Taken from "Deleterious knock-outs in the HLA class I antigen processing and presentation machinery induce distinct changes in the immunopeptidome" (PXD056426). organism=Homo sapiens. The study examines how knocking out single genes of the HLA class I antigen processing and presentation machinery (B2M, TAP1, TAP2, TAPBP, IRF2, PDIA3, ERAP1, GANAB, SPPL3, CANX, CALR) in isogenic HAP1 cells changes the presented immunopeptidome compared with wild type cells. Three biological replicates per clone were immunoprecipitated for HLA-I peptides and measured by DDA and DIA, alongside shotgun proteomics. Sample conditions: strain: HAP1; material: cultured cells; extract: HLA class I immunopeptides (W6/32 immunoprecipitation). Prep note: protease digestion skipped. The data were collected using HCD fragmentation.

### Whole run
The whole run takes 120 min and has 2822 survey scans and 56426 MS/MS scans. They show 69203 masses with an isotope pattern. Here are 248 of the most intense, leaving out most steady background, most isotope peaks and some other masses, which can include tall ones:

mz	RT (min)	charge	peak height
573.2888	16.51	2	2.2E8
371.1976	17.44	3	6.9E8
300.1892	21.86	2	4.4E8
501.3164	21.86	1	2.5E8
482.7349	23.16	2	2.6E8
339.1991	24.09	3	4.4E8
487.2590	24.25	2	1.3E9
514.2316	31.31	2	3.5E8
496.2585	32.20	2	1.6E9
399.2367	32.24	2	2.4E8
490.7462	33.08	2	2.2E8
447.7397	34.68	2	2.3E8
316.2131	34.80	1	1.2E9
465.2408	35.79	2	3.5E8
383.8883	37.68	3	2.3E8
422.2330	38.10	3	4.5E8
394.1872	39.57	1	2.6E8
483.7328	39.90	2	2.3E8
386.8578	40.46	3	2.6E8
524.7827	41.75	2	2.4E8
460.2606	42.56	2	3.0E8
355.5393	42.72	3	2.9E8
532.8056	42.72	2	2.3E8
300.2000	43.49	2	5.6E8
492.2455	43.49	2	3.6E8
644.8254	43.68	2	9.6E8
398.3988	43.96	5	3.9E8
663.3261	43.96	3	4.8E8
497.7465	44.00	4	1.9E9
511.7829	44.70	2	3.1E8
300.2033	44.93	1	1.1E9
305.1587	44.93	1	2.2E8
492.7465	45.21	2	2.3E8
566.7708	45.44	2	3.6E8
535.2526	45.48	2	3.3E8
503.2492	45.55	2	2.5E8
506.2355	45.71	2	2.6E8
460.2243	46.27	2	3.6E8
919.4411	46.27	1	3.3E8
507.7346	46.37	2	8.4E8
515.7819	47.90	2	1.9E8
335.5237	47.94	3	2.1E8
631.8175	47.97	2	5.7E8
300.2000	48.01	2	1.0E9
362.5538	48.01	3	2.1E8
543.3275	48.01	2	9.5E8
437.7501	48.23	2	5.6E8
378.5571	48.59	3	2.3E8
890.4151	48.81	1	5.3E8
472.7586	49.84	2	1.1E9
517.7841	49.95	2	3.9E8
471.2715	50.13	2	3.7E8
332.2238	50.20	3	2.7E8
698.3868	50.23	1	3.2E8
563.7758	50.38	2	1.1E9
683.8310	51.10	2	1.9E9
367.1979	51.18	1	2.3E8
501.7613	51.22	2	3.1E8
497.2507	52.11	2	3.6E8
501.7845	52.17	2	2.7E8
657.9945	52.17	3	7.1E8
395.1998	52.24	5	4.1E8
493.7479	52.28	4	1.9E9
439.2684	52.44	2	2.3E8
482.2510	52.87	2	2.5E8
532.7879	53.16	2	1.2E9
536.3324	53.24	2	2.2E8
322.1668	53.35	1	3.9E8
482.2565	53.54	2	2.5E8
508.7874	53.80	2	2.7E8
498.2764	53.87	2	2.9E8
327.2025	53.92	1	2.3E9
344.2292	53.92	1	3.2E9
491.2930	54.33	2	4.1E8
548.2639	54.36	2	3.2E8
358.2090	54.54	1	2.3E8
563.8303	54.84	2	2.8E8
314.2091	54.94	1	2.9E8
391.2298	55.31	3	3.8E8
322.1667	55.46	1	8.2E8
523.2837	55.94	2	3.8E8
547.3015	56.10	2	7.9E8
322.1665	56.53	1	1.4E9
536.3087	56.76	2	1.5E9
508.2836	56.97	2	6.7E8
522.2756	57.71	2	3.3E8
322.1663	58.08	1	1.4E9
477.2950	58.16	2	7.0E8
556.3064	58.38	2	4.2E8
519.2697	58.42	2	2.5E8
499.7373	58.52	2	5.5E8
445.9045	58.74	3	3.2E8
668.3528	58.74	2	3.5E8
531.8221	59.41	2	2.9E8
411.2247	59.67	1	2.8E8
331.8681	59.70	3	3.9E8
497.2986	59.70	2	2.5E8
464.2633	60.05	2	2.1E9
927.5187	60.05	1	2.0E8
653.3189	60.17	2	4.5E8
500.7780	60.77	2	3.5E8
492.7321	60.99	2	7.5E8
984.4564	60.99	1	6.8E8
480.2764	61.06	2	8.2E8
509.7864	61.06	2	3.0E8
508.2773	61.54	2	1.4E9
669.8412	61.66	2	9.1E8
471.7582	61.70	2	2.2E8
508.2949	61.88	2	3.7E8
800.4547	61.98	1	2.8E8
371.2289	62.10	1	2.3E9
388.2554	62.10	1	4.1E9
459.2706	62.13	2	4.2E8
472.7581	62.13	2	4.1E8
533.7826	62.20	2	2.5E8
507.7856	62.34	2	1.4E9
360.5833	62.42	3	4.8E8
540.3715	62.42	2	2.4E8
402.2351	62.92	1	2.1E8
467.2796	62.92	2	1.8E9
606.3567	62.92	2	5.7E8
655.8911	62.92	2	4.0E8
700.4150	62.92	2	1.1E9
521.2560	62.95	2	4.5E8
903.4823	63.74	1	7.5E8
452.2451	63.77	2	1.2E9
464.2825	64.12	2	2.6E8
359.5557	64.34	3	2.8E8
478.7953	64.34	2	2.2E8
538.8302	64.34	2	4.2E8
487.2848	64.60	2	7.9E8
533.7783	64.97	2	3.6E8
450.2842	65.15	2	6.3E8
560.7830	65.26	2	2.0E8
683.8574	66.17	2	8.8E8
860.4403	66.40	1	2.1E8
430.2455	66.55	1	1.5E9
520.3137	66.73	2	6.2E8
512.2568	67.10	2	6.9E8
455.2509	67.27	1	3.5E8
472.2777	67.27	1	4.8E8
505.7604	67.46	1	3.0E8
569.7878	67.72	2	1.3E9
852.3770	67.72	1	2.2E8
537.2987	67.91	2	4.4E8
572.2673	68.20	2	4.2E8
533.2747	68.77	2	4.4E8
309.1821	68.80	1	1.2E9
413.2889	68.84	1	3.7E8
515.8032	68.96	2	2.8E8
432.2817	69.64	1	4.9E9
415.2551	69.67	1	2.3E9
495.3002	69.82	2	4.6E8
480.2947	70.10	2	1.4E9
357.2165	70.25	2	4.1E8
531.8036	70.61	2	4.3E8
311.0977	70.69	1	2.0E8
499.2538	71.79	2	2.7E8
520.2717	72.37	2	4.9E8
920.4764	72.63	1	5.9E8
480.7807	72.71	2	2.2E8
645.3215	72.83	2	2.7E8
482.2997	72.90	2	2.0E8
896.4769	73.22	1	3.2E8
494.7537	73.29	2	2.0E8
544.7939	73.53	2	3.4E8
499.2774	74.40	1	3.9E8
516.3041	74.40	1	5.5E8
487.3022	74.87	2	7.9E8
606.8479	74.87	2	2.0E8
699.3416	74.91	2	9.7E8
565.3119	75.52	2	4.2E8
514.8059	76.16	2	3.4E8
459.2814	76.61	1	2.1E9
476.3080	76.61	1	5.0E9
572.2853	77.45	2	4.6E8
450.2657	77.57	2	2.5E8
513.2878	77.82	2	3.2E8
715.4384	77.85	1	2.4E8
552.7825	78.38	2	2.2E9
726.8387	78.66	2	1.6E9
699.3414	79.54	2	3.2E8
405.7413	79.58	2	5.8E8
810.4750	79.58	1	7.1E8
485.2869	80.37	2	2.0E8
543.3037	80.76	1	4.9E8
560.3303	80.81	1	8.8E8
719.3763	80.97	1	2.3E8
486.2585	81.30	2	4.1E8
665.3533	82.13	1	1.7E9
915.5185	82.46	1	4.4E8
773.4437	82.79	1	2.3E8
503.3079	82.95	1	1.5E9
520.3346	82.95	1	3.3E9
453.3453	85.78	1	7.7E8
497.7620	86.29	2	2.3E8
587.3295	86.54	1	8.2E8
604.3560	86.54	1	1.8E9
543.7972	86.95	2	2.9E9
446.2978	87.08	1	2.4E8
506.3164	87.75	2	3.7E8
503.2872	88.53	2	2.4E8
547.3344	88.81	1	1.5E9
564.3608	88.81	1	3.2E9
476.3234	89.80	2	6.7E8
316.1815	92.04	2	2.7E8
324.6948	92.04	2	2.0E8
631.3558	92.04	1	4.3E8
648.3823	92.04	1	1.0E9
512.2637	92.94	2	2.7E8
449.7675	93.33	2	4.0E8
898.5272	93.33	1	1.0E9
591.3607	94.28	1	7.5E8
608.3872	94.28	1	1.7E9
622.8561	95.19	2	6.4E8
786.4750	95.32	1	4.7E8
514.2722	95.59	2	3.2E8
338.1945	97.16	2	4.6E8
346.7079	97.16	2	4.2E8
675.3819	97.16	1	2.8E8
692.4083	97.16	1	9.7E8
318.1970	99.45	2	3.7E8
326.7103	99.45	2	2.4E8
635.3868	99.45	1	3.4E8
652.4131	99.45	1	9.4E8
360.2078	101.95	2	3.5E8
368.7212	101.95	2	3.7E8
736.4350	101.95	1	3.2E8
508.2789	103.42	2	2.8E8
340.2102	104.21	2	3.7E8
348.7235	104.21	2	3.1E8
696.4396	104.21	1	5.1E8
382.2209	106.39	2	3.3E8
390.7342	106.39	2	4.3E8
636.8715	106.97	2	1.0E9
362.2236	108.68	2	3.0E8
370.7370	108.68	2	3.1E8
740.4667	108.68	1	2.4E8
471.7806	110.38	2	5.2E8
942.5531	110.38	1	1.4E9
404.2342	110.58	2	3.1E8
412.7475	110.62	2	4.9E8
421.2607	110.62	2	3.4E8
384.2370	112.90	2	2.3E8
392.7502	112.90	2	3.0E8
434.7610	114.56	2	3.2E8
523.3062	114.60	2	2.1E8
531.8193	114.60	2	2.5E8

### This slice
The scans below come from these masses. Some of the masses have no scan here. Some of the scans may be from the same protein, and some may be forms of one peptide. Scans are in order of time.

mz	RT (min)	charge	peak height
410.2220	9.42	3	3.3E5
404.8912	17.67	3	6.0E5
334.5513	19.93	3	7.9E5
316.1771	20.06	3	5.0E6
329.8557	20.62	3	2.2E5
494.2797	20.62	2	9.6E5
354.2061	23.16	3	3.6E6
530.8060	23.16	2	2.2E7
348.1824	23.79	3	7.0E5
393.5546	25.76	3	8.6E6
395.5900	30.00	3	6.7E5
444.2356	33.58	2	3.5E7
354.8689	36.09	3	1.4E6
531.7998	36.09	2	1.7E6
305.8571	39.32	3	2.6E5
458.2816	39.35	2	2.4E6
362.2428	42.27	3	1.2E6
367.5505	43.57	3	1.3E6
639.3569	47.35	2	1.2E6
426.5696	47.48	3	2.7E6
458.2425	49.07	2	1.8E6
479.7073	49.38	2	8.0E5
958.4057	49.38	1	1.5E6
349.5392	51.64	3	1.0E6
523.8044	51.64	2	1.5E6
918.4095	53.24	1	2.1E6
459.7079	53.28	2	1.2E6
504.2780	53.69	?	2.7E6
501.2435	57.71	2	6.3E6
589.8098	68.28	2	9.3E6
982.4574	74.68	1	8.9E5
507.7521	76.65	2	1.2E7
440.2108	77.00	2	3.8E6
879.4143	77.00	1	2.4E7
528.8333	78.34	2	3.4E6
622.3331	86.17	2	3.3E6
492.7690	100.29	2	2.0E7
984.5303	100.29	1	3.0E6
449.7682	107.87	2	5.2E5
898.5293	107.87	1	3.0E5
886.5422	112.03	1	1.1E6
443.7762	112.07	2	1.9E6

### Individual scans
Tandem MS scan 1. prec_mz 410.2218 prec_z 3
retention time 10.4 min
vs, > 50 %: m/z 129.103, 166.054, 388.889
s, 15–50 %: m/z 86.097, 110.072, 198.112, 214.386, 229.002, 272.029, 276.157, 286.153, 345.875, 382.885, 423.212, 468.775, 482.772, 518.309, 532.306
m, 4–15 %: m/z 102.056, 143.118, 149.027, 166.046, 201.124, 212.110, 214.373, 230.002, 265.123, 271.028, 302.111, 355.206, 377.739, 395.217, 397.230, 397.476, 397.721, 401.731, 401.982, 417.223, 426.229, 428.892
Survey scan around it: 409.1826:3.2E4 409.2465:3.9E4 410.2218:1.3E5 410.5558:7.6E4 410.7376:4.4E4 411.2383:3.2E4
Sequence: REHKDKGLVM(+15.99)
How sure: 0.99
Next best: none close
Source protein: Zinc finger protein 687 (ZNF687, Q8N1G0)
Fragment matches: imm(L/I) (86.097) | imm(E) (102.056) | imm(H) (110.072) | y(1) (166.054) | y(2)-CH4SO (201.124) | b(3) 2+ (212.110) | y(2) (265.123) | b(4) 2+ (276.157) | b(2) (286.153) | precursor-CH4SO 3+ (388.889) | a(3) (395.217) | b(6) 2+ (397.721) | b(7)-H2O 2+ (417.223) | b(3) (423.212) | b(7) 2+ (426.229) | b(8) 2+ (482.772) | b(9) 2+ (532.306)

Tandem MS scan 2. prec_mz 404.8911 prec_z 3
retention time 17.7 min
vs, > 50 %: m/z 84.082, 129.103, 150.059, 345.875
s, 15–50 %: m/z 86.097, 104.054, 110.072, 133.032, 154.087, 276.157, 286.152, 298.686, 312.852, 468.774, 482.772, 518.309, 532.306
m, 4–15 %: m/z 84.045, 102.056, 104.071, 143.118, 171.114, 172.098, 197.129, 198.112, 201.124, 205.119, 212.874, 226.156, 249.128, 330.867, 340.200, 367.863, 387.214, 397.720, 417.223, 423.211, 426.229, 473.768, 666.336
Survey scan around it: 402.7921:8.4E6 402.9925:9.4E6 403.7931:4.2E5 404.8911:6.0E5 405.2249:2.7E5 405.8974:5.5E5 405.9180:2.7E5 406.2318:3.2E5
Against scan 1, the neutral mass is about 15.99 Da lighter. Recurring here: scan 1's b(2), b(3), b(4) 2+, b(6) 2+, b(7) 2+, b(8) 2+ and b(9) 2+. Moved by the same mass: that scan's y(1) to 150.059, y(2) to 249.128.
Sequence: REHKDKGLVM
How sure: 0.99
Next best: none close
Source protein: Zinc finger protein 687 (ZNF687, Q8N1G0)
Fragment matches: imm(E-H2O) (84.045) | imm(K-NH3) (84.082) | imm(L/I) (86.097) | imm(E) (102.056) | imm(M) (104.054) | imm(H) (110.072) | internal GL-CO (143.118) | y(1) (150.059) | internal GL (171.114) | y(2) (249.128) | b(4) 2+ (276.157) | b(2) (286.152) | y(7)-NH3 2+ (387.214) | b(6) 2+ (397.720) | b(7)-H2O 2+ (417.223) | b(3) (423.211) | b(7) 2+ (426.229) | b(8)-H2O 2+ (473.768) | b(8) 2+ (482.772) | b(9) 2+ (532.306) | b(5) (666.336)

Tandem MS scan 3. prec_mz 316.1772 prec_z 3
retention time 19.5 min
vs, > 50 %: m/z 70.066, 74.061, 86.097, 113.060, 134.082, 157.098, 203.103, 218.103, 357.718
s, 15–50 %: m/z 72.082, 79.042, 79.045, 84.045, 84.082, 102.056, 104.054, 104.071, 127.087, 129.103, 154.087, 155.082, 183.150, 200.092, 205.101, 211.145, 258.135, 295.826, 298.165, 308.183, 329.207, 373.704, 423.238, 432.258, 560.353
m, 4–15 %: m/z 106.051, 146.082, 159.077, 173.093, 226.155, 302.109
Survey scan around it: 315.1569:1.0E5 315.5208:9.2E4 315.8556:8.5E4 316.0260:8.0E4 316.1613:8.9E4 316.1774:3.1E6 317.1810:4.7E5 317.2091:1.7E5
Sequence: TMGPKGRTV
How sure: 0.99
Next best: none close
Source protein: 60 kDa heat shock protein, mitochondrial (HSPD1, P10809)
Fragment matches: imm(P) (70.066) | imm(V) (72.082) | a(1) (74.061) | imm(K-NH3) (84.082) | imm(M) (104.054) | a(2) (205.101) | b(5) 2+ (258.135) | y(6) 2+ (329.207) | y(7) 2+ (357.718) | y(8) 2+ (423.238) | y(4) (432.258) | y(5) (560.353)

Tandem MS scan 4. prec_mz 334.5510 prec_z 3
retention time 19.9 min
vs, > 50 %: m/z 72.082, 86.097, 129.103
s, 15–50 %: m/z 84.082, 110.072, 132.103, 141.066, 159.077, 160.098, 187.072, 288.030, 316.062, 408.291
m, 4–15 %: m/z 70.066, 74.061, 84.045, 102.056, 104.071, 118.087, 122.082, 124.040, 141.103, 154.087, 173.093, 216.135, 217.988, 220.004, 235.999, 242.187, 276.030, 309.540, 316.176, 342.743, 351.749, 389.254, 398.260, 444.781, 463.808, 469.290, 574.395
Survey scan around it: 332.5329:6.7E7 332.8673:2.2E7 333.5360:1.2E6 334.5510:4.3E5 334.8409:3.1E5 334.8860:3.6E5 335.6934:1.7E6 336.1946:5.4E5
Sequence: GELKKSKVL
How sure: 0.90
Next best: ADIKKLKSV (0.10)
Source protein: Centrosome-associated protein ALMS1 (ALMS1, Q8TCU4)
Fragment matches for the first candidate: imm(V) (72.082) | imm(E-H2O) (84.045) | imm(K-NH3) (84.082) | imm(L/I) (86.097) | imm(E) (102.056) | y(1) (132.103) | a(2) (159.077) | b(2) (187.072) | internal KS (216.135) | internal LK (242.187) | y(6)-H2O 2+ (342.743) | y(6) 2+ (351.749) | y(7) 2+ (408.291) | y(8)-H2O 2+ (463.808) | y(5) (574.395)

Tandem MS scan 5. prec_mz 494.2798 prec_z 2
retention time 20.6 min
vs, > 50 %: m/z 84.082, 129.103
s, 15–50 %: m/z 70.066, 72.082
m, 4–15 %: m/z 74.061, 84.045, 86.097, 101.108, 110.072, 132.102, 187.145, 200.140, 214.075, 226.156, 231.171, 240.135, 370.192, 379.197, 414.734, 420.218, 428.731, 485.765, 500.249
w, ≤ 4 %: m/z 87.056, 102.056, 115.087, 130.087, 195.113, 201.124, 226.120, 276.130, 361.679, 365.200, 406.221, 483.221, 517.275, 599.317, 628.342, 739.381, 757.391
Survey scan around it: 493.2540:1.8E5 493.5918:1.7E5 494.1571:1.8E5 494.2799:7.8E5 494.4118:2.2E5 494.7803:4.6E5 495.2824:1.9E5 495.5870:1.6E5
Sequence: KEGANKEVL
How sure: 0.99
Next best: none close
Source protein: Beta-arrestin-2 (ARRB2, P32121)
Fragment matches: imm(V) (72.082) | imm(E-H2O) (84.045) | imm(K-NH3) (84.082) | imm(L/I) (86.097) | imm(N) (87.056) | a(1) (101.108) | imm(E) (102.056) | y(1) (132.102) | y(2) (231.171) | b(2)-H2O (240.135) | b(7)-H2O 2+ (370.192) | b(7) 2+ (379.197) | b(8)-NH3 2+ (420.218) | b(8) 2+ (428.731) | b(5)-NH3 (483.221) | precursor-NH3 2+ (485.765) | b(5) (500.249) | b(6) (628.342) | b(7)-H2O (739.381) | b(7) (757.391)

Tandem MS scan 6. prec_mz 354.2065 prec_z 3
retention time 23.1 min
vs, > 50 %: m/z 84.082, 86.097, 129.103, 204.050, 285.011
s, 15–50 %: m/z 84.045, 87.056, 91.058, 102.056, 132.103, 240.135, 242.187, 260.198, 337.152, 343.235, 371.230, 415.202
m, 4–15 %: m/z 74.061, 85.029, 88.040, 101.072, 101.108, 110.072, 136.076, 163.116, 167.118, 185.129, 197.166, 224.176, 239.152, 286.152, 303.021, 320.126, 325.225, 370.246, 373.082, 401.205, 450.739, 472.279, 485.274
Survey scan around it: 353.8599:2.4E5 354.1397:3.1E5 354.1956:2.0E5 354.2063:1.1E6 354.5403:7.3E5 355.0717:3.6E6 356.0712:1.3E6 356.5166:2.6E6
Sequence: KLTESNQKL
How sure: 0.99
Next best: none close
Source protein: Serine/threonine-protein kinase N1 (PKN1, Q16512)
Fragment matches: imm(T) (74.061) | imm(E-H2O) (84.045) | imm(K-NH3) (84.082) | imm(L/I) (86.097) | imm(N) (87.056) | imm(Q) (101.072) | a(1) (101.108) | imm(E) (102.056) | y(1) (132.103) | b(3)-H2O 2+ (163.116) | b(2)-H2O (224.176) | b(2) (242.187) | y(2) (260.198) | b(3)-H2O (325.225) | b(3) (343.235) | y(3)-H2O (370.246) | y(3)-NH3 (371.230) | b(4) (472.279) | y(4)-NH3 (485.274)

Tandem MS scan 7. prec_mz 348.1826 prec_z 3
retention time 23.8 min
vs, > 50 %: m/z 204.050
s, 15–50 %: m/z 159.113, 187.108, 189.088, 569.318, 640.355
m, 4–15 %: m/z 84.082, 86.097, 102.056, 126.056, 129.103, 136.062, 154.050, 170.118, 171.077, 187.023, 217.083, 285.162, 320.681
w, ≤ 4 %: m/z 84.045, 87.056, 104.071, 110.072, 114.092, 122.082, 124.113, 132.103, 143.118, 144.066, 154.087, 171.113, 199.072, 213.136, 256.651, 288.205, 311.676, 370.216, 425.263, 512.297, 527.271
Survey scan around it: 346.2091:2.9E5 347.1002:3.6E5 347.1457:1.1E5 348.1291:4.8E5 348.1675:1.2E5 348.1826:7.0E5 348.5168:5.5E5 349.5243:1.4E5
Sequence: SESVAGSHRL
How sure: 0.99
Next best: none close
Source protein: Homeodomain-interacting protein kinase 3 (HIPK3, Q9H422)
Fragment matches: imm(E-H2O) (84.045) | imm(L/I) (86.097) | imm(E) (102.056) | imm(H) (110.072) | y(1)-H2O (114.092) | y(1) (132.103) | a(2) (189.088) | b(2)-H2O (199.072) | y(3) 2+ (213.136) | b(2) (217.083) | y(4) 2+ (256.651) | y(5) 2+ (285.162) | y(2) (288.205) | y(6)-H2O 2+ (311.676) | y(6) 2+ (320.681) | y(7) 2+ (370.216) | y(3) (425.263) | y(4) (512.297) | y(5) (569.318) | y(6) (640.355)

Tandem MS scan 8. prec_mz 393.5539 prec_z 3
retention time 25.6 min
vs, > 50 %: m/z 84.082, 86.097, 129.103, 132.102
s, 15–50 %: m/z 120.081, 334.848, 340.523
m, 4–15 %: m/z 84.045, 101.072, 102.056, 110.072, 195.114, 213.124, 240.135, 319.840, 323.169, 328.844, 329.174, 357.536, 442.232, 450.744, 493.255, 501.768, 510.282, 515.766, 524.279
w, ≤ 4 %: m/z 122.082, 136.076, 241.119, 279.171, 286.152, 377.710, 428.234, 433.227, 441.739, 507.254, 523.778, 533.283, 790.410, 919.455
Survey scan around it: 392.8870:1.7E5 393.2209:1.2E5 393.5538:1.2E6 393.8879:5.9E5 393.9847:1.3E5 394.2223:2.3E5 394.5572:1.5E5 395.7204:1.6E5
Sequence: KEKEKQEFL
How sure: 0.90
Next best: none close
Source protein: WD repeat domain phosphoinositide-interacting protein 3 (WDR45B, Q5MNZ6)
Fragment matches: imm(E-H2O) (84.045) | imm(K-NH3) (84.082) | imm(L/I) (86.097) | imm(Q) (101.072) | imm(E) (102.056) | imm(F) (120.081) | y(1) (132.102) | b(2)-H2O (240.135) | b(2)-NH3 (241.119) | y(2) (279.171) | b(6)-NH3 2+ (377.710) | b(7)-H2O 2+ (441.739) | b(7)-NH3 2+ (442.232) | b(7) 2+ (450.744) | b(8)-NH3 2+ (515.766) | b(8) 2+ (524.279)

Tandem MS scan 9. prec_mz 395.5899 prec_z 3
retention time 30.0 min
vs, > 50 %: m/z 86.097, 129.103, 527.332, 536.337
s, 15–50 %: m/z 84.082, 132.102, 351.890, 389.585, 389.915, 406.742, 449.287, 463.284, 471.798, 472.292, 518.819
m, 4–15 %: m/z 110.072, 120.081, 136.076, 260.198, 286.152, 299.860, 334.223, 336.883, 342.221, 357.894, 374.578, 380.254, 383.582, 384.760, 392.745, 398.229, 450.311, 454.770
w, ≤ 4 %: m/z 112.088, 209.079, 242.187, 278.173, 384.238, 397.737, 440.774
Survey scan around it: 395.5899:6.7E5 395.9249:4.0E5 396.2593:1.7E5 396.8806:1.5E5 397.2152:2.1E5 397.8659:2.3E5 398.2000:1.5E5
Sequence: REIRKELKL
How sure: 0.60
Next best: REIRKELKI (0.40)
Source protein: Serine/threonine-protein kinase N1 (PKN1, Q16512) (or a close relative)
Fragment matches for the first candidate: imm(K-NH3) (84.082) | imm(L/I) (86.097) | imm(R-NH3) (112.088) | y(1) (132.102) | y(2)-H2O (242.187) | y(2) (260.198) | b(4) 2+ (278.173) | b(2) (286.152) | b(5) 2+ (342.221) | y(6)-H2O 2+ (384.760) | precursor-H2O 3+ (389.585) | precursor-NH3 3+ (389.915) | b(6)-H2O 2+ (397.737) | b(6)-NH3 2+ (398.229) | b(6) 2+ (406.742) | y(7) 2+ (450.311) | b(7)-NH3 2+ (454.770) | b(7) 2+ (463.284) | b(8)-NH3 2+ (518.819) | b(8) 2+ (527.332)

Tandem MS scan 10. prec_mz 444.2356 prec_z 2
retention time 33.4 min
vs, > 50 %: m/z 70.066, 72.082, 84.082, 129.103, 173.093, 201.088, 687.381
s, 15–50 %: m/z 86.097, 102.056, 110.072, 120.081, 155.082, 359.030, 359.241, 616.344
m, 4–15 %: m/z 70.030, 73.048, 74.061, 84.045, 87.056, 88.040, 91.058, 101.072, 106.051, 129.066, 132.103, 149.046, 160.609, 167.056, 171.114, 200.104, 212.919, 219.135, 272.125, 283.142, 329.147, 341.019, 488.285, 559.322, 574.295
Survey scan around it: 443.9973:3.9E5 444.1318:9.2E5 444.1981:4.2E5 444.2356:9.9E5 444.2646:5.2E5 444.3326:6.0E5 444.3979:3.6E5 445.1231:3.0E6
Sequence: AEAGAEARL
How sure: 0.99
Next best: none close
Source protein: Protein scribble homolog (SCRIB, Q14160)
Fragment matches: imm(E-H2O) (84.045) | imm(L/I) (86.097) | internal AG-CO (101.072) | imm(E) (102.056) | internal AG (129.066) | y(1) (132.103) | a(2) (173.093) | internal AGA (200.104) | b(2) (201.088) | b(3) (272.125) | b(4) (329.147) | y(3) (359.241) | y(4) (488.285) | y(5) (559.322) | y(6) (616.344) | y(7) (687.381)

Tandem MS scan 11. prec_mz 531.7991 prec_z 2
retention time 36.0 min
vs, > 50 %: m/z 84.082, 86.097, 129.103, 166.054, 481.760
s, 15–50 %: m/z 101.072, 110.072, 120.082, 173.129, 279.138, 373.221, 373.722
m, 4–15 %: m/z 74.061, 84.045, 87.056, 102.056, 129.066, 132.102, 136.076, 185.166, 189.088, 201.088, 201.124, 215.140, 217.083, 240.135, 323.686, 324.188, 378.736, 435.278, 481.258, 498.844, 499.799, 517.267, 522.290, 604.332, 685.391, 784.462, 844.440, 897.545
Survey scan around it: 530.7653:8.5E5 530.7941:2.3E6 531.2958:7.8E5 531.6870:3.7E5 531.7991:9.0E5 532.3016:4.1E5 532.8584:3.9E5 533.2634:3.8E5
Sequence: KEEKGIVLM(+15.99)
How sure: 0.90
Next best: none close
Source protein: ATP synthase mitochondrial F1 complex assembly factor 1 (ATPAF1, Q5TC12)
Fragment matches: imm(E-H2O) (84.045) | imm(K-NH3) (84.082) | imm(L/I) (86.097) | imm(E) (102.056) | y(1) (166.054) | y(2)-CH4SO (215.140) | b(2)-H2O (240.135) | y(2) (279.138) | precursor-CH4SO 2+ (499.799) | b(6) (685.391) | b(7) (784.462) | b(8) (897.545)

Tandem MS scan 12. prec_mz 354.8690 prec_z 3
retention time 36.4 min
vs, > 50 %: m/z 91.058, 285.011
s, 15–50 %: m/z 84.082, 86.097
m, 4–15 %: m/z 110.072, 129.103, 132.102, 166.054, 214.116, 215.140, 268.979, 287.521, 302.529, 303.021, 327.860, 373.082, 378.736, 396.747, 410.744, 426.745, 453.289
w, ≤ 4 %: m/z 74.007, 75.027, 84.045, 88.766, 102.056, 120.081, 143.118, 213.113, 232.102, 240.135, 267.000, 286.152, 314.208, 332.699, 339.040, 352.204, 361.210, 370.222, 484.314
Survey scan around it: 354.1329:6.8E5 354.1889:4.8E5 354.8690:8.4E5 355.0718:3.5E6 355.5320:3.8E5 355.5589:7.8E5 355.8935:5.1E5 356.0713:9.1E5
Sequence: KEEKGIVLM(+15.99)
How sure: 0.40
Next best: TLVVAGM(+15.99)VGSI (0.10)
Source protein: ATP synthase mitochondrial F1 complex assembly factor 1 (ATPAF1, Q5TC12), if the peptide is right
Fragment matches for the first candidate: imm(E-H2O) (84.045) | imm(K-NH3) (84.082) | imm(L/I) (86.097) | imm(E) (102.056) | y(1) (166.054) | y(2)-CH4SO (215.140) | b(2)-H2O (240.135) | y(3)-CH4SO (314.208) | y(5)-CH4SO (484.314)

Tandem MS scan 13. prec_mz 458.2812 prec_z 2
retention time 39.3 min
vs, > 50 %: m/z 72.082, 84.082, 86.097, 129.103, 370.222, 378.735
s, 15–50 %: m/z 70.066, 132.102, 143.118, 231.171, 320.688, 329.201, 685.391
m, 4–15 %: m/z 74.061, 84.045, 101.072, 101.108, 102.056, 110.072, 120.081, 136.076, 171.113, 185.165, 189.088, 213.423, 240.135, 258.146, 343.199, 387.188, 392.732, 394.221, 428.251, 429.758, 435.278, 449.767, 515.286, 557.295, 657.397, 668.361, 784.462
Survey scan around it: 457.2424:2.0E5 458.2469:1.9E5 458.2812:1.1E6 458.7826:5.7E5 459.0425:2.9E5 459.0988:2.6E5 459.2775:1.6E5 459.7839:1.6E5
Relative to scan 11, this peptide measures about 147.04 Da lighter. The peaks in common include scan 11's b(6) and b(7). Moved by the same mass: scan 11's y(2) to 132.102 (y(1) here).
Sequence: KEEKGIVL
How sure: 0.98
Next best: none close
Source protein: ATP synthase mitochondrial F1 complex assembly factor 1 (ATPAF1, Q5TC12)
Fragment matches: imm(V) (72.082) | imm(E-H2O) (84.045) | imm(K-NH3) (84.082) | imm(L/I) (86.097) | a(1) (101.108) | imm(E) (102.056) | y(1) (132.102) | y(2) (231.171) | b(2)-H2O (240.135) | b(2) (258.146) | b(6) 2+ (343.199) | b(3) (387.188) | b(7) 2+ (392.732) | internal EKGI (428.251) | precursor-NH3 2+ (449.767) | b(4) (515.286) | a(6) (657.397) | b(6)-NH3 (668.361) | b(6) (685.391) | b(7) (784.462)

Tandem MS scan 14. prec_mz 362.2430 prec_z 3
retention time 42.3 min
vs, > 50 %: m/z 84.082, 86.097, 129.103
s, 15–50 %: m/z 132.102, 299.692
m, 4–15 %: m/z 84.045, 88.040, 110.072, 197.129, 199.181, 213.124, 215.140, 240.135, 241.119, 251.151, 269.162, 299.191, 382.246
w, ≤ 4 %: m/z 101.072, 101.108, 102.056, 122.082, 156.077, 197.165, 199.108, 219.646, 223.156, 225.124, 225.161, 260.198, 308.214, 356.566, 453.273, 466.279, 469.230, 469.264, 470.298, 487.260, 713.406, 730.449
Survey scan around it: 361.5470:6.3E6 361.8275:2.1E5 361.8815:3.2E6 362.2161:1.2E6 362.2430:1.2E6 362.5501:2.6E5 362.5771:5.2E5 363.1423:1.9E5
Sequence: KLIDVQKKL
How sure: 0.90
Next best: KILKDNIKL (0.05)
Source protein: Probable ATP-dependent RNA helicase DDX10 (DDX10, Q13206)
Fragment matches for the first candidate: imm(Q-NH3) (84.045) | imm(K-NH3) (84.082) | imm(L/I) (86.097) | imm(D) (88.040) | imm(Q) (101.072) | a(1) (101.108) | y(1) (132.102) | b(2)-NH3 (225.161) | y(2) (260.198) | y(5) 2+ (308.214) | precursor-NH3 3+ (356.566) | b(4)-NH3 (453.273) | b(4) (470.298) | y(6) (730.449)

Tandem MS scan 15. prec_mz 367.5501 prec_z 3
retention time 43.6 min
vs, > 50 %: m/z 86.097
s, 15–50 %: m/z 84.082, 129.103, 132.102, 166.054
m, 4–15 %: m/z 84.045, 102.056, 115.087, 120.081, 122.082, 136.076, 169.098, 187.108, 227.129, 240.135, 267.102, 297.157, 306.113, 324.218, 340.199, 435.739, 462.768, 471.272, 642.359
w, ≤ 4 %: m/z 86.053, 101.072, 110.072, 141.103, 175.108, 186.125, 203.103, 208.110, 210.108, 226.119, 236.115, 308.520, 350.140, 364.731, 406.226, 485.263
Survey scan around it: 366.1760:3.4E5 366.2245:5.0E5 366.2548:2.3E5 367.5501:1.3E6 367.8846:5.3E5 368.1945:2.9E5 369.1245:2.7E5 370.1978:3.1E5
Sequence: KEAQGKIDVL
How sure: 0.90
Next best: none close
Source protein: Rab-3A-interacting protein (RAB3IP, Q96QF0)
Fragment matches: imm(E-H2O) (84.045) | imm(K-NH3) (84.082) | imm(L/I) (86.097) | imm(Q) (101.072) | imm(E) (102.056) | y(1) (132.102) | internal GK (186.125) | b(2)-H2O (240.135) | b(8) 2+ (435.739) | b(9) 2+ (485.263) | b(6) (642.359)

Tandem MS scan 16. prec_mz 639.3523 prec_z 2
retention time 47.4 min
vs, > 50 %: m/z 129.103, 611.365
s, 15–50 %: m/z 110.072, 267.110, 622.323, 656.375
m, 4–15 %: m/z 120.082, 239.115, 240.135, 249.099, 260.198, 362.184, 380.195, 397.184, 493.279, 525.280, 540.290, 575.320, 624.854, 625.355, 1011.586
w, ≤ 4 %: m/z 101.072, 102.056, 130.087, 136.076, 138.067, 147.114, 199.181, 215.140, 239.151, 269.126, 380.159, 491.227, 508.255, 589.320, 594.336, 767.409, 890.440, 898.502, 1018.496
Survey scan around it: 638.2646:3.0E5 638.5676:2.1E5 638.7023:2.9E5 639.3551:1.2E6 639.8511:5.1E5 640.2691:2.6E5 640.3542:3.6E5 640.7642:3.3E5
Sequence: HEIIEPGNQKL
How sure: 0.99
Next best: none close
Source protein: Centrosome-associated protein ALMS1 (ALMS1, Q8TCU4)
Fragment matches: imm(Q) (101.072) | imm(E) (102.056) | imm(H) (110.072) | a(2) (239.115) | b(2)-H2O (249.099) | y(2) (260.198) | b(2) (267.110) | internal PGN (269.126) | b(3)-H2O (362.184) | b(3) (380.195) | internal PGNQ (397.184) | b(4) (493.279) | internal PGNQK (525.280) | b(5) (622.323) | y(6) (656.375) | y(7)-H2O (767.409) | b(8) (890.440) | y(8) (898.502) | y(9) (1011.586) | b(9) (1018.496)

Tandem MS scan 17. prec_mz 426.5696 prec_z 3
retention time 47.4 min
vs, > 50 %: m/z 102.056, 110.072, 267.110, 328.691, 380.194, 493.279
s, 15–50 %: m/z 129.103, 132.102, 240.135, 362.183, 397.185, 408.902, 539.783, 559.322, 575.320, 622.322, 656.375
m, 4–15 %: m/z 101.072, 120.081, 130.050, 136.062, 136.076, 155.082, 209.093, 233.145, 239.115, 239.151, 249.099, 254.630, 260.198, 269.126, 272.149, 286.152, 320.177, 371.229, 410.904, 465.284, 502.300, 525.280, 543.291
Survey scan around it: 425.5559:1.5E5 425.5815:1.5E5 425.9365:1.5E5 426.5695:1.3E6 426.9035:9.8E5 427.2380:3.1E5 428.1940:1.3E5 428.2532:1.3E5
The same neutral mass as scan 16, in a different charge state and at about the same time. The peaks in common include scan 16's b(2), b(3), b(4), b(5), y(2) and y(6).
Sequence: HEIIEPGNQKL
How sure: 0.99
Next best: none close
Source protein: Centrosome-associated protein ALMS1 (ALMS1, Q8TCU4)
Fragment matches: imm(Q) (101.072) | imm(E) (102.056) | imm(H) (110.072) | y(1) (132.102) | internal PG (155.082) | a(2) (239.115) | b(2)-H2O (249.099) | y(2) (260.198) | b(2) (267.110) | internal PGN (269.126) | y(6)-NH3 2+ (320.177) | y(6) 2+ (328.691) | b(3)-H2O (362.183) | y(3)-NH3 (371.229) | b(3) (380.194) | internal PGNQ (397.185) | a(4) (465.284) | b(4) (493.279) | y(4) (502.300) | internal PGNQK (525.280) | y(5) (559.322) | b(5) (622.322) | y(6) (656.375)

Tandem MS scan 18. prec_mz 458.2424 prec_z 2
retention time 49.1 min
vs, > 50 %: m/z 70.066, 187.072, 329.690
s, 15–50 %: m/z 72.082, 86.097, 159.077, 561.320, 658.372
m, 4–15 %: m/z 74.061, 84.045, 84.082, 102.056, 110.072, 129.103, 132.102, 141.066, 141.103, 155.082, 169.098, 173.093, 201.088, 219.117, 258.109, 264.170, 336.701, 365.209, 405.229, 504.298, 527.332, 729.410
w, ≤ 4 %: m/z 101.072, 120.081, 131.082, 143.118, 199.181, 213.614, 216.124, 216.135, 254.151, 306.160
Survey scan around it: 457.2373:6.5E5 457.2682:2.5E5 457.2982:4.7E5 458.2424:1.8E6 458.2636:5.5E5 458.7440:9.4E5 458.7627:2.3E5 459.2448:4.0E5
Sequence: GEAPGVVRM
How sure: 0.99
Next best: none close
Source protein: Ciliogenesis and planar polarity effector 2 (CPLANE2, Q9BU20)
Fragment matches: imm(P) (70.066) | imm(V) (72.082) | imm(E-H2O) (84.045) | imm(E) (102.056) | internal AP-CO (141.103) | internal PG (155.082) | a(2) (159.077) | internal AP (169.098) | internal EA-CO (173.093) | b(2) (187.072) | internal EA (201.088) | internal PGV (254.151) | b(3) (258.109) | y(2) (306.160) | y(6) 2+ (329.690) | y(7) 2+ (365.209) | y(3) (405.229) | y(4) (504.298) | y(5) (561.320) | y(6) (658.372) | y(7) (729.410)

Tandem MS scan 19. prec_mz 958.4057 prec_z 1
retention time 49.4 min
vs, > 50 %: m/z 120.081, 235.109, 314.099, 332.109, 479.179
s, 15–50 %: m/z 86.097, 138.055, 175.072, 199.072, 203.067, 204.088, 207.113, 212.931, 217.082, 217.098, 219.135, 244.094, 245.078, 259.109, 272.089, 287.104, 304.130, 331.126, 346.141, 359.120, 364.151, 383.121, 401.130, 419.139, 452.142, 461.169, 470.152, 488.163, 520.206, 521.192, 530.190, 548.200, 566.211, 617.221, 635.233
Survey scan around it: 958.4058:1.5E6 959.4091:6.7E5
Sequence: FSEDSSSSL
How sure: 0.95
Next best: none close
Source protein: Leucine-rich repeat-containing protein 41 (LRRC41, Q15345)
Fragment matches: imm(L/I) (86.097) | imm(F) (120.081) | a(2) (207.113) | y(2) (219.135) | b(2) (235.109) | internal SED-H2O (314.099) | internal SED (332.109) | b(3) (364.151) | b(4)-H2O (461.169) | b(4) (479.179) | b(5)-H2O (548.200) | b(5) (566.211) | b(6)-H2O (635.233)

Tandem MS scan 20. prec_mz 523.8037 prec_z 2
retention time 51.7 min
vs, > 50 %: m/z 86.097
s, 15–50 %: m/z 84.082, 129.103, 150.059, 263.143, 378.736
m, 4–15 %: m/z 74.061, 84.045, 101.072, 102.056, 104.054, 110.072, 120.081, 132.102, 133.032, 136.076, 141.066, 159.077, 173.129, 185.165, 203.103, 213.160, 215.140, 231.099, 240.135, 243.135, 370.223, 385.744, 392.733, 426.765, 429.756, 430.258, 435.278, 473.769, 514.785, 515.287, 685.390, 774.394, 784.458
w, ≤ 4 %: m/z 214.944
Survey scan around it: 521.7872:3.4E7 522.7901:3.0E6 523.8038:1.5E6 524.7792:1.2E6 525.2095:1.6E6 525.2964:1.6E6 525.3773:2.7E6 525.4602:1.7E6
Relative to scan 11, the neutral mass is about 15.99 Da lighter. Recurring here: scan 11's b(6) and b(7). Moved by the same mass: that scan's y(1) to 150.059, y(2) to 263.143.
Sequence: KEEKGIVLM
How sure: 0.99
Next best: none close
Source protein: ATP synthase mitochondrial F1 complex assembly factor 1 (ATPAF1, Q5TC12)
Fragment matches: imm(E-H2O) (84.045) | imm(K-NH3) (84.082) | imm(L/I) (86.097) | imm(E) (102.056) | imm(M) (104.054) | y(1) (150.059) | b(2)-H2O (240.135) | y(2) (263.143) | b(7) 2+ (392.733) | b(4) (515.287) | b(6) (685.390) | b(7) (784.458)

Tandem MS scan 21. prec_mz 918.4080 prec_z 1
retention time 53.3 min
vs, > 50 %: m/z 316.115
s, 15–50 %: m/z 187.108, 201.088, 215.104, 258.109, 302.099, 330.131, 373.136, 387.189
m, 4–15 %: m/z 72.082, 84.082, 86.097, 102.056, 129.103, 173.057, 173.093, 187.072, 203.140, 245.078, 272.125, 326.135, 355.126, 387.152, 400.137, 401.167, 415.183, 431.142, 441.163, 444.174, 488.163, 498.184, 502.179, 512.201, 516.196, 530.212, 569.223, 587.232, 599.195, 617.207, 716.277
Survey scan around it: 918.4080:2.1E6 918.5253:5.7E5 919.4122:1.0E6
Sequence: AEDVDGEAL
How sure: 0.95
Next best: none close
Source protein: 60 kDa heat shock protein, mitochondrial (HSPD1, P10809)
Fragment matches: imm(V) (72.082) | imm(L/I) (86.097) | imm(E) (102.056) | internal DG (173.057) | a(2) (173.093) | internal GE (187.072) | internal DV-CO (187.108) | b(2) (201.088) | y(2) (203.140) | internal DV (215.104) | internal ED (245.078) | internal GEA (258.109) | internal VDG (272.125) | internal DGE (302.099) | b(3) (316.115) | internal DVD (330.131) | internal DGEA (373.136) | internal DVDG (387.152) | a(4) (387.189) | internal VDGE (401.167) | b(4) (415.183) | b(5)-H2O (512.201) | b(5) (530.212) | b(6)-H2O (569.223) | b(6) (587.232) | b(7) (716.277)

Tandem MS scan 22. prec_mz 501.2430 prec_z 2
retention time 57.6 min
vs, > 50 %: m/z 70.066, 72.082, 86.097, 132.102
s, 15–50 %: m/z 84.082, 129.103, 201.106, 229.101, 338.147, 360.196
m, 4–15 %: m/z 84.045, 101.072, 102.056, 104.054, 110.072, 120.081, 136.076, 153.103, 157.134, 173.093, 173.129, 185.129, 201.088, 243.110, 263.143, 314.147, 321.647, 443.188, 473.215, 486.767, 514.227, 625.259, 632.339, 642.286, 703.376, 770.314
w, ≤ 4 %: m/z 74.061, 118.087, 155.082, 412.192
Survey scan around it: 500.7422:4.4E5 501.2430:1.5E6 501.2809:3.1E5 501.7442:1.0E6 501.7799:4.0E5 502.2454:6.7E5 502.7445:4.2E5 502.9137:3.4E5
Sequence: AENQAQPML
How sure: 0.99
Next best: none close
Source protein: Protein scribble homolog (SCRIB, Q14160)
Fragment matches: imm(P) (70.066) | imm(E-H2O) (84.045) | imm(L/I) (86.097) | imm(Q) (101.072) | imm(E) (102.056) | imm(M) (104.054) | y(1) (132.102) | a(2) (173.093) | b(2) (201.088) | internal PM-CO (201.106) | internal PM (229.101) | internal NQ (243.110) | y(2) (263.143) | internal NQA (314.147) | y(3) (360.196) | b(4) (443.188) | b(5) (514.227) | b(6)-NH3 (625.259) | b(6) (642.286)

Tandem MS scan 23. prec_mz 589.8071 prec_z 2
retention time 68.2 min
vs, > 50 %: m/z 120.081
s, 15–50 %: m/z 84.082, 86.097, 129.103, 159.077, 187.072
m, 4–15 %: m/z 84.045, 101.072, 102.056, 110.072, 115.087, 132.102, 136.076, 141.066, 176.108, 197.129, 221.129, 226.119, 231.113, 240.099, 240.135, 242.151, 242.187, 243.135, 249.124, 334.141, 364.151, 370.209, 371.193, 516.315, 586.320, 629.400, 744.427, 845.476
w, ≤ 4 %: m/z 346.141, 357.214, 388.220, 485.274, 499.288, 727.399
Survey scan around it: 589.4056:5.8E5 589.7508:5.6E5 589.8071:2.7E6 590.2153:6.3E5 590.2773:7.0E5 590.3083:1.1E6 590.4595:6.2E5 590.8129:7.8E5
Sequence: GEFTDLKQQL
How sure: 0.99
Next best: none close
Source protein: Centromere/kinetochore protein zw10 homolog (ZW10, O43264)
Fragment matches: imm(E-H2O) (84.045) | imm(K-NH3) (84.082) | imm(L/I) (86.097) | imm(Q) (101.072) | imm(E) (102.056) | imm(F) (120.081) | y(1) (132.102) | a(2) (159.077) | b(2) (187.072) | internal FT-CO (221.129) | internal FT-H2O (231.113) | y(2)-H2O (242.151) | internal LK (242.187) | y(2)-NH3 (243.135) | internal FT (249.124) | b(3) (334.141) | internal FTD-H2O (346.141) | internal DLK (357.214) | internal FTD (364.151) | y(3)-H2O (370.209) | y(3)-NH3 (371.193) | y(3) (388.220) | internal DLKQ (485.274) | y(4)-NH3 (499.288) | y(4) (516.315) | y(5) (629.400) | y(6)-NH3 (727.399) | y(6) (744.427) | y(7) (845.476)

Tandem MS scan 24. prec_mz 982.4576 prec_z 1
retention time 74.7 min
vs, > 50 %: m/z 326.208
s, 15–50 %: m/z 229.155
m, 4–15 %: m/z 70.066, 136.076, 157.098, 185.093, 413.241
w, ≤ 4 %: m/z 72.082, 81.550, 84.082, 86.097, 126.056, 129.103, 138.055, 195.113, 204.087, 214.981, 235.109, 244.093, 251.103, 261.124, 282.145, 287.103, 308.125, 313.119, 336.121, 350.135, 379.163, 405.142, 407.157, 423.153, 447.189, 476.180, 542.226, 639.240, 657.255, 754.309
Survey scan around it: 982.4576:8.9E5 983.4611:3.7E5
Sequence: YADGYSPPL
How sure: 0.99
Next best: none close
Source protein: SAGA-associated factor 29 (SGF29, Q96ES7)
Fragment matches: imm(P) (70.066) | imm(L/I) (86.097) | imm(Y) (136.076) | internal SP-CO (157.098) | internal SP (185.093) | internal PP (195.113) | y(2) (229.155) | b(2) (235.109) | internal ADG (244.093) | internal YS (251.103) | internal SPP (282.145) | internal GYS (308.125) | y(3) (326.208) | internal DGY (336.121) | b(3) (350.135) | a(4) (379.163) | b(4) (407.157) | y(4) (413.241) | internal DGYS (423.153) | b(6)-H2O (639.240) | b(6) (657.255) | b(7) (754.309)

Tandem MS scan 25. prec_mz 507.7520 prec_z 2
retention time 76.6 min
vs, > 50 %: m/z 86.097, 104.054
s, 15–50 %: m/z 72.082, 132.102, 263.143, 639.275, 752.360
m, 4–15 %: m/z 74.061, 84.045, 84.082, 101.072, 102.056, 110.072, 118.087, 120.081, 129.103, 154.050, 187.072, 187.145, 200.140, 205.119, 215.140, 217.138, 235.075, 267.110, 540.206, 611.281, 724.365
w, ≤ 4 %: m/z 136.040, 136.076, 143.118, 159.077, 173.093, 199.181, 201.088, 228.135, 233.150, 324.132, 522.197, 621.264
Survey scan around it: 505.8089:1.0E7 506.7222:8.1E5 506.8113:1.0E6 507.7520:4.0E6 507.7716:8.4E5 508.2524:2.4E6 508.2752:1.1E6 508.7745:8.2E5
Sequence: HEGTDVIML
How sure: 0.99
Next best: none close
Source protein: AP-3 complex subunit delta-1 (AP3D1, O14617)
Fragment matches: imm(V) (72.082) | imm(T) (74.061) | imm(E-H2O) (84.045) | imm(L/I) (86.097) | imm(E) (102.056) | imm(M) (104.054) | imm(H) (110.072) | y(1) (132.102) | internal GT (159.077) | internal EG (187.072) | y(2) (263.143) | b(2) (267.110) | b(3) (324.132) | b(5)-H2O (522.197) | b(5) (540.206) | a(6) (611.281) | b(6)-H2O (621.264) | b(6) (639.275) | a(7) (724.365) | b(7) (752.360)

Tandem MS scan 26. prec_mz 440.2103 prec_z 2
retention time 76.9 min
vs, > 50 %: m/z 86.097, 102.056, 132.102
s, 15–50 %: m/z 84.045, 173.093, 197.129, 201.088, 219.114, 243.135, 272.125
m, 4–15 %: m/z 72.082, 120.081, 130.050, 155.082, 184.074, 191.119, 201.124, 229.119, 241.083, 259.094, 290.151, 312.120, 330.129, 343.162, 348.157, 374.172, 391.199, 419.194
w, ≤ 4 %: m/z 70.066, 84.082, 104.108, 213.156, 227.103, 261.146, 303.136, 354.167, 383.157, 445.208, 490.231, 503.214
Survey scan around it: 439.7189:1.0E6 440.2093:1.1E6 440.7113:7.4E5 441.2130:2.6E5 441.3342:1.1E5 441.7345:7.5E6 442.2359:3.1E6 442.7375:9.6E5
Sequence: AEAFAEEL
How sure: 0.99
Next best: none close
Source protein: Methionine synthase (MTR, Q99707)
Fragment matches: imm(E-H2O) (84.045) | imm(L/I) (86.097) | imm(E) (102.056) | imm(F) (120.081) | y(1) (132.102) | a(2) (173.093) | internal AF-CO (191.119) | b(2) (201.088) | internal AF (219.114) | internal EE-H2O (241.083) | y(2)-H2O (243.135) | internal EE (259.094) | y(2) (261.146) | b(3) (272.125) | internal AFA (290.151) | internal AEE-H2O (312.120) | internal AEE (330.129) | internal EAF (348.157) | a(4) (391.199) | b(4) (419.194) | b(5) (490.231)

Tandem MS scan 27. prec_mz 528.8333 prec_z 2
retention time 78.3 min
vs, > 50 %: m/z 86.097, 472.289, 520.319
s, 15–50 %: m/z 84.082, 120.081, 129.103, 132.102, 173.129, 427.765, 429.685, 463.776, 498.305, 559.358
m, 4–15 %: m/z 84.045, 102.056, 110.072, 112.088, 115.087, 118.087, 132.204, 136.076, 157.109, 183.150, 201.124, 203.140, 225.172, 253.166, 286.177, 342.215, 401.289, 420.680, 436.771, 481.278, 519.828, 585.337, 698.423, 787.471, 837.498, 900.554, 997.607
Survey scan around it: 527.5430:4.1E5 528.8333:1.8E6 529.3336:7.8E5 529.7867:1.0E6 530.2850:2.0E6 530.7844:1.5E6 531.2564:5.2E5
Sequence: RLLDSLRAL
How sure: 0.99
Next best: none close
Source protein: Leucine-rich repeat-containing protein 41 (LRRC41, Q15345)
Fragment matches: imm(L/I) (86.097) | imm(R-NH3) (112.088) | y(1) (132.102) | internal SL-CO (173.129) | internal SL (201.124) | y(2) (203.140) | b(2)-NH3 (253.166) | y(3)-NH3 (342.215) | b(7) 2+ (427.765) | b(4)-NH3 (481.278) | b(4) (498.305) | precursor-H2O 2+ (519.828) | precursor-NH3 2+ (520.319) | y(5) (559.358) | b(5) (585.337) | b(6) (698.423) | y(7) (787.471) | b(7)-NH3 (837.498) | y(8) (900.554)

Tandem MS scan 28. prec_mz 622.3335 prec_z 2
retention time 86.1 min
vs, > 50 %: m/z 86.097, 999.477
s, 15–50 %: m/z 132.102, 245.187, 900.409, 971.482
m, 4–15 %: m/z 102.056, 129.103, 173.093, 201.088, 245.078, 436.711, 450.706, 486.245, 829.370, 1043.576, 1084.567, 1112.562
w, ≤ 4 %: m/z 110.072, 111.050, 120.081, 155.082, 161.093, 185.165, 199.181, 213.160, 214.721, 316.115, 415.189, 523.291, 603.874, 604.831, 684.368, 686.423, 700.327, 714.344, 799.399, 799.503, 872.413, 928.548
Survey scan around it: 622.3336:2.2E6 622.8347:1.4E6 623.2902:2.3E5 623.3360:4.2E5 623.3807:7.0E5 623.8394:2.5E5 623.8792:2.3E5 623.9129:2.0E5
Sequence: AEDELRDAVLL
How sure: 0.99
Next best: none close
Source protein: ADP-ribosylation factor 1 (ARF1, P84077) (or a close relative)
Fragment matches: imm(L/I) (86.097) | imm(E) (102.056) | y(1) (132.102) | a(2) (173.093) | internal VL-CO (185.165) | b(2) (201.088) | internal VL (213.160) | internal ED (245.078) | y(2) (245.187) | b(3) (316.115) | b(7) 2+ (415.189) | b(8) 2+ (450.706) | y(6) (686.423) | b(6) (714.344) | y(7) (799.503) | b(7) (829.370) | a(8) (872.413) | b(8) (900.409) | y(8) (928.548) | a(9) (971.482) | b(9) (999.477) | y(9) (1043.576) | a(10) (1084.567) | b(10) (1112.562)

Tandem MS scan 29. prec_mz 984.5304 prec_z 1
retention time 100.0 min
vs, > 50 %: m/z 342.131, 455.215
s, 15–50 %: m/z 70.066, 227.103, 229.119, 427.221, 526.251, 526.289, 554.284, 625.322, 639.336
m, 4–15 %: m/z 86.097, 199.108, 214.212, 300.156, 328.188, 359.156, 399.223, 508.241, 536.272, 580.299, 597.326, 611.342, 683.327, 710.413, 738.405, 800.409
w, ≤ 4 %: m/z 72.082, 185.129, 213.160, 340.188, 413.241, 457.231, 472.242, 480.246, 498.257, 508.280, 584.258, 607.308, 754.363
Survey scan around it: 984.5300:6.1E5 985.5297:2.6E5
Sequence: ALPEDLVEV
How sure: 0.99
Next best: none close
Source protein: Plastin-3 (PLS3, P13797) (or a close relative)
Fragment matches: imm(P) (70.066) | imm(V) (72.082) | imm(L/I) (86.097) | b(2) (185.129) | y(2)-H2O (229.119) | y(3)-H2O (328.188) | a(5) (498.257) | b(5)-H2O (508.241) | b(5) (526.251) | a(6) (611.342) | b(6) (639.336) | a(7) (710.413) | b(7) (738.405) | y(7) (800.409)

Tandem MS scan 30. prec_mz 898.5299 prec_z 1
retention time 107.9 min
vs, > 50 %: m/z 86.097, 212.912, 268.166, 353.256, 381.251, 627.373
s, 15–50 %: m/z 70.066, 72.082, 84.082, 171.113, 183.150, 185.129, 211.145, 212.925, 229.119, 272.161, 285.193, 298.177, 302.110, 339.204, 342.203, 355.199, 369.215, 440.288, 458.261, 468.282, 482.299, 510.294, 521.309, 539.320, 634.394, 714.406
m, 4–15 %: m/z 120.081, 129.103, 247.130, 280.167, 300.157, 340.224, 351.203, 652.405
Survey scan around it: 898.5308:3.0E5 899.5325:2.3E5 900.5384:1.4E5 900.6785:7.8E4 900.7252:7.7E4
Sequence: ALSPLGIEV
How sure: 0.99
Next best: none close
Source protein: Sequestosome-1 (SQSTM1, Q13501)
Fragment matches: imm(P) (70.066) | imm(V) (72.082) | imm(L/I) (86.097) | b(2) (185.129) | y(2)-H2O (229.119) | y(2) (247.130) | internal PLG (268.166) | b(3) (272.161) | internal LSP-H2O (280.167) | internal LSP (298.177) | internal GIE (300.157) | y(3)-H2O (342.203) | b(4)-H2O (351.203) | internal SPLG (355.199) | b(4) (369.215) | internal PLGI (381.251) | b(5) (482.299) | internal PLGIE (510.294) | b(6)-H2O (521.309) | b(6) (539.320) | y(6) (627.373) | b(7)-H2O (634.394) | b(7) (652.405) | y(7) (714.406)

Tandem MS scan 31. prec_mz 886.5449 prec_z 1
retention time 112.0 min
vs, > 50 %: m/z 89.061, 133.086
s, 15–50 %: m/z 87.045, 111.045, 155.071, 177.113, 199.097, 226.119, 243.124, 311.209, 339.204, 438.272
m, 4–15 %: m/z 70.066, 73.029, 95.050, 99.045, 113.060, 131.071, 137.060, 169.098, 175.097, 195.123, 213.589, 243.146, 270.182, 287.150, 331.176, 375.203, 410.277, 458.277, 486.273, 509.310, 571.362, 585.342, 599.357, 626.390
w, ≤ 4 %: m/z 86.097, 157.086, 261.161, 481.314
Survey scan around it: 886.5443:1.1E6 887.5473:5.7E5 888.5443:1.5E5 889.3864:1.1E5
Sequence: FLPAGIVAV
How sure: 0.85
Next best: none close
Source protein: Protein ecdysoneless homolog (ECD, O95905)
Fragment matches: imm(P) (70.066) | imm(L/I) (86.097) | b(2) (261.161) | y(3)-H2O (270.182) | a(5) (458.277) | b(5) (486.273) | a(6) (571.362) | b(6) (599.357) | y(7) (626.390)

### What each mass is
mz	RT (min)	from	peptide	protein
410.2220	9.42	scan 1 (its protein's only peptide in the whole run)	REHKDKGLVM(+15.99)	ZNF687 (rests on one peptide)
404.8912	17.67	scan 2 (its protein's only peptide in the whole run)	REHKDKGLVM	ZNF687 (rests on one peptide)
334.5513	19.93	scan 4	GELKKSKVL	ALMS1
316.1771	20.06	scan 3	TMGPKGRTV	HSPD1
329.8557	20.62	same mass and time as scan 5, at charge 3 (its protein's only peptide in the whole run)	KEGANKEVL	ARRB2 (rests on one peptide)
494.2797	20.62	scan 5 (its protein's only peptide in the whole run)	KEGANKEVL	ARRB2 (rests on one peptide)
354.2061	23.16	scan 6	KLTESNQKL	PKN1
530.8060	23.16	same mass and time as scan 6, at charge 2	KLTESNQKL	PKN1
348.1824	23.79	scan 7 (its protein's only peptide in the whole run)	SESVAGSHRL	HIPK3 (rests on one peptide)
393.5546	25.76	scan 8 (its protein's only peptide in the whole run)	KEKEKQEFL	WDR45B (rests on one peptide)
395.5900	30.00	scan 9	REIRKELKL (I or L uncertain)	PKN1 (or a close relative)
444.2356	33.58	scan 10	AEAGAEARL	SCRIB
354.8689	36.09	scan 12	KEEKGIVLM(+15.99) (only a guess)	ATPAF1, if the peptide is right
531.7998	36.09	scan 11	KEEKGIVLM(+15.99)	ATPAF1
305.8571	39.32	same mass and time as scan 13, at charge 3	KEEKGIVL	ATPAF1
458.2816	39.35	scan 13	KEEKGIVL	ATPAF1
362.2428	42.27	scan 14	KLIDVQKKL	DDX10
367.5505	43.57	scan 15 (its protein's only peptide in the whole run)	KEAQGKIDVL	RAB3IP (rests on one peptide)
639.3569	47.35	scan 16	HEIIEPGNQKL	ALMS1
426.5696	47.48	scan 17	HEIIEPGNQKL	ALMS1
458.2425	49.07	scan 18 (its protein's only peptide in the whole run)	GEAPGVVRM	CPLANE2 (rests on one peptide)
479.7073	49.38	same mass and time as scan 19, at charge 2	FSEDSSSSL	LRRC41
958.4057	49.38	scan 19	FSEDSSSSL	LRRC41
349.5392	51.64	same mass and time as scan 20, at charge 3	KEEKGIVLM	ATPAF1
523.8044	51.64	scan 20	KEEKGIVLM	ATPAF1
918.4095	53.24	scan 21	AEDVDGEAL	HSPD1
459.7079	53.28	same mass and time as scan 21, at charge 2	AEDVDGEAL	HSPD1
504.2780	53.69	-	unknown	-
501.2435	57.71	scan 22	AENQAQPML	SCRIB
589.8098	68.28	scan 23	GEFTDLKQQL	ZW10
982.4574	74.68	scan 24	YADGYSPPL	SGF29
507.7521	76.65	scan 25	HEGTDVIML	AP3D1
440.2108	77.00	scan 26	AEAFAEEL	MTR
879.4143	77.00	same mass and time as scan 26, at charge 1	AEAFAEEL	MTR
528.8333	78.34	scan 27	RLLDSLRAL	LRRC41
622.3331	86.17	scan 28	AEDELRDAVLL	ARF1 (or a close relative)
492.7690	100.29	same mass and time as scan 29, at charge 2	ALPEDLVEV	PLS3 (or a close relative)
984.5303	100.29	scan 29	ALPEDLVEV	PLS3 (or a close relative)
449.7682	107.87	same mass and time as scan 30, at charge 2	ALSPLGIEV	SQSTM1
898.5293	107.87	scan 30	ALSPLGIEV	SQSTM1
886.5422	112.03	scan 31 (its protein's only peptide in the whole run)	FLPAGIVAV	ECD (rests on one peptide)
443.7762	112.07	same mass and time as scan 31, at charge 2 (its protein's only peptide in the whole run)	FLPAGIVAV	ECD (rests on one peptide)

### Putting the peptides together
- Scans 3 and 21: 2 peptides of 60 kDa heat shock protein, mitochondrial (HSPD1, P10809). These scans cover residues 54-62 and 275-283 of its 573 residues.
- Scans 4, 16 and 17: 2 peptides of Centrosome-associated protein ALMS1 (ALMS1, Q8TCU4). These scans cover residues 3227-3237 and 3690-3698 of its 4168 residues.
- Scans 6 and 9: 2 peptides of Serine/threonine-protein kinase N1 (PKN1, Q16512). These scans cover residues 44-52 and 256-264 of its 942 residues. 1 of the peptides could also come from a close relative.
- Scans 10 and 22: 2 peptides of Protein scribble homolog (SCRIB, Q14160). These scans cover residues 388-396 and 1408-1416 of its 1655 residues.
- Scans 11, 13 and 20: 2 peptides of ATP synthase mitochondrial F1 complex assembly factor 1 (ATPAF1, Q5TC12). These scans cover residues 247-255 of its 328 residues. Scan 12 may belong here too.
- Scans 19 and 27: 2 peptides of Leucine-rich repeat-containing protein 41 (LRRC41, Q15345). These scans cover residues 506-514 and 726-734 of its 812 residues.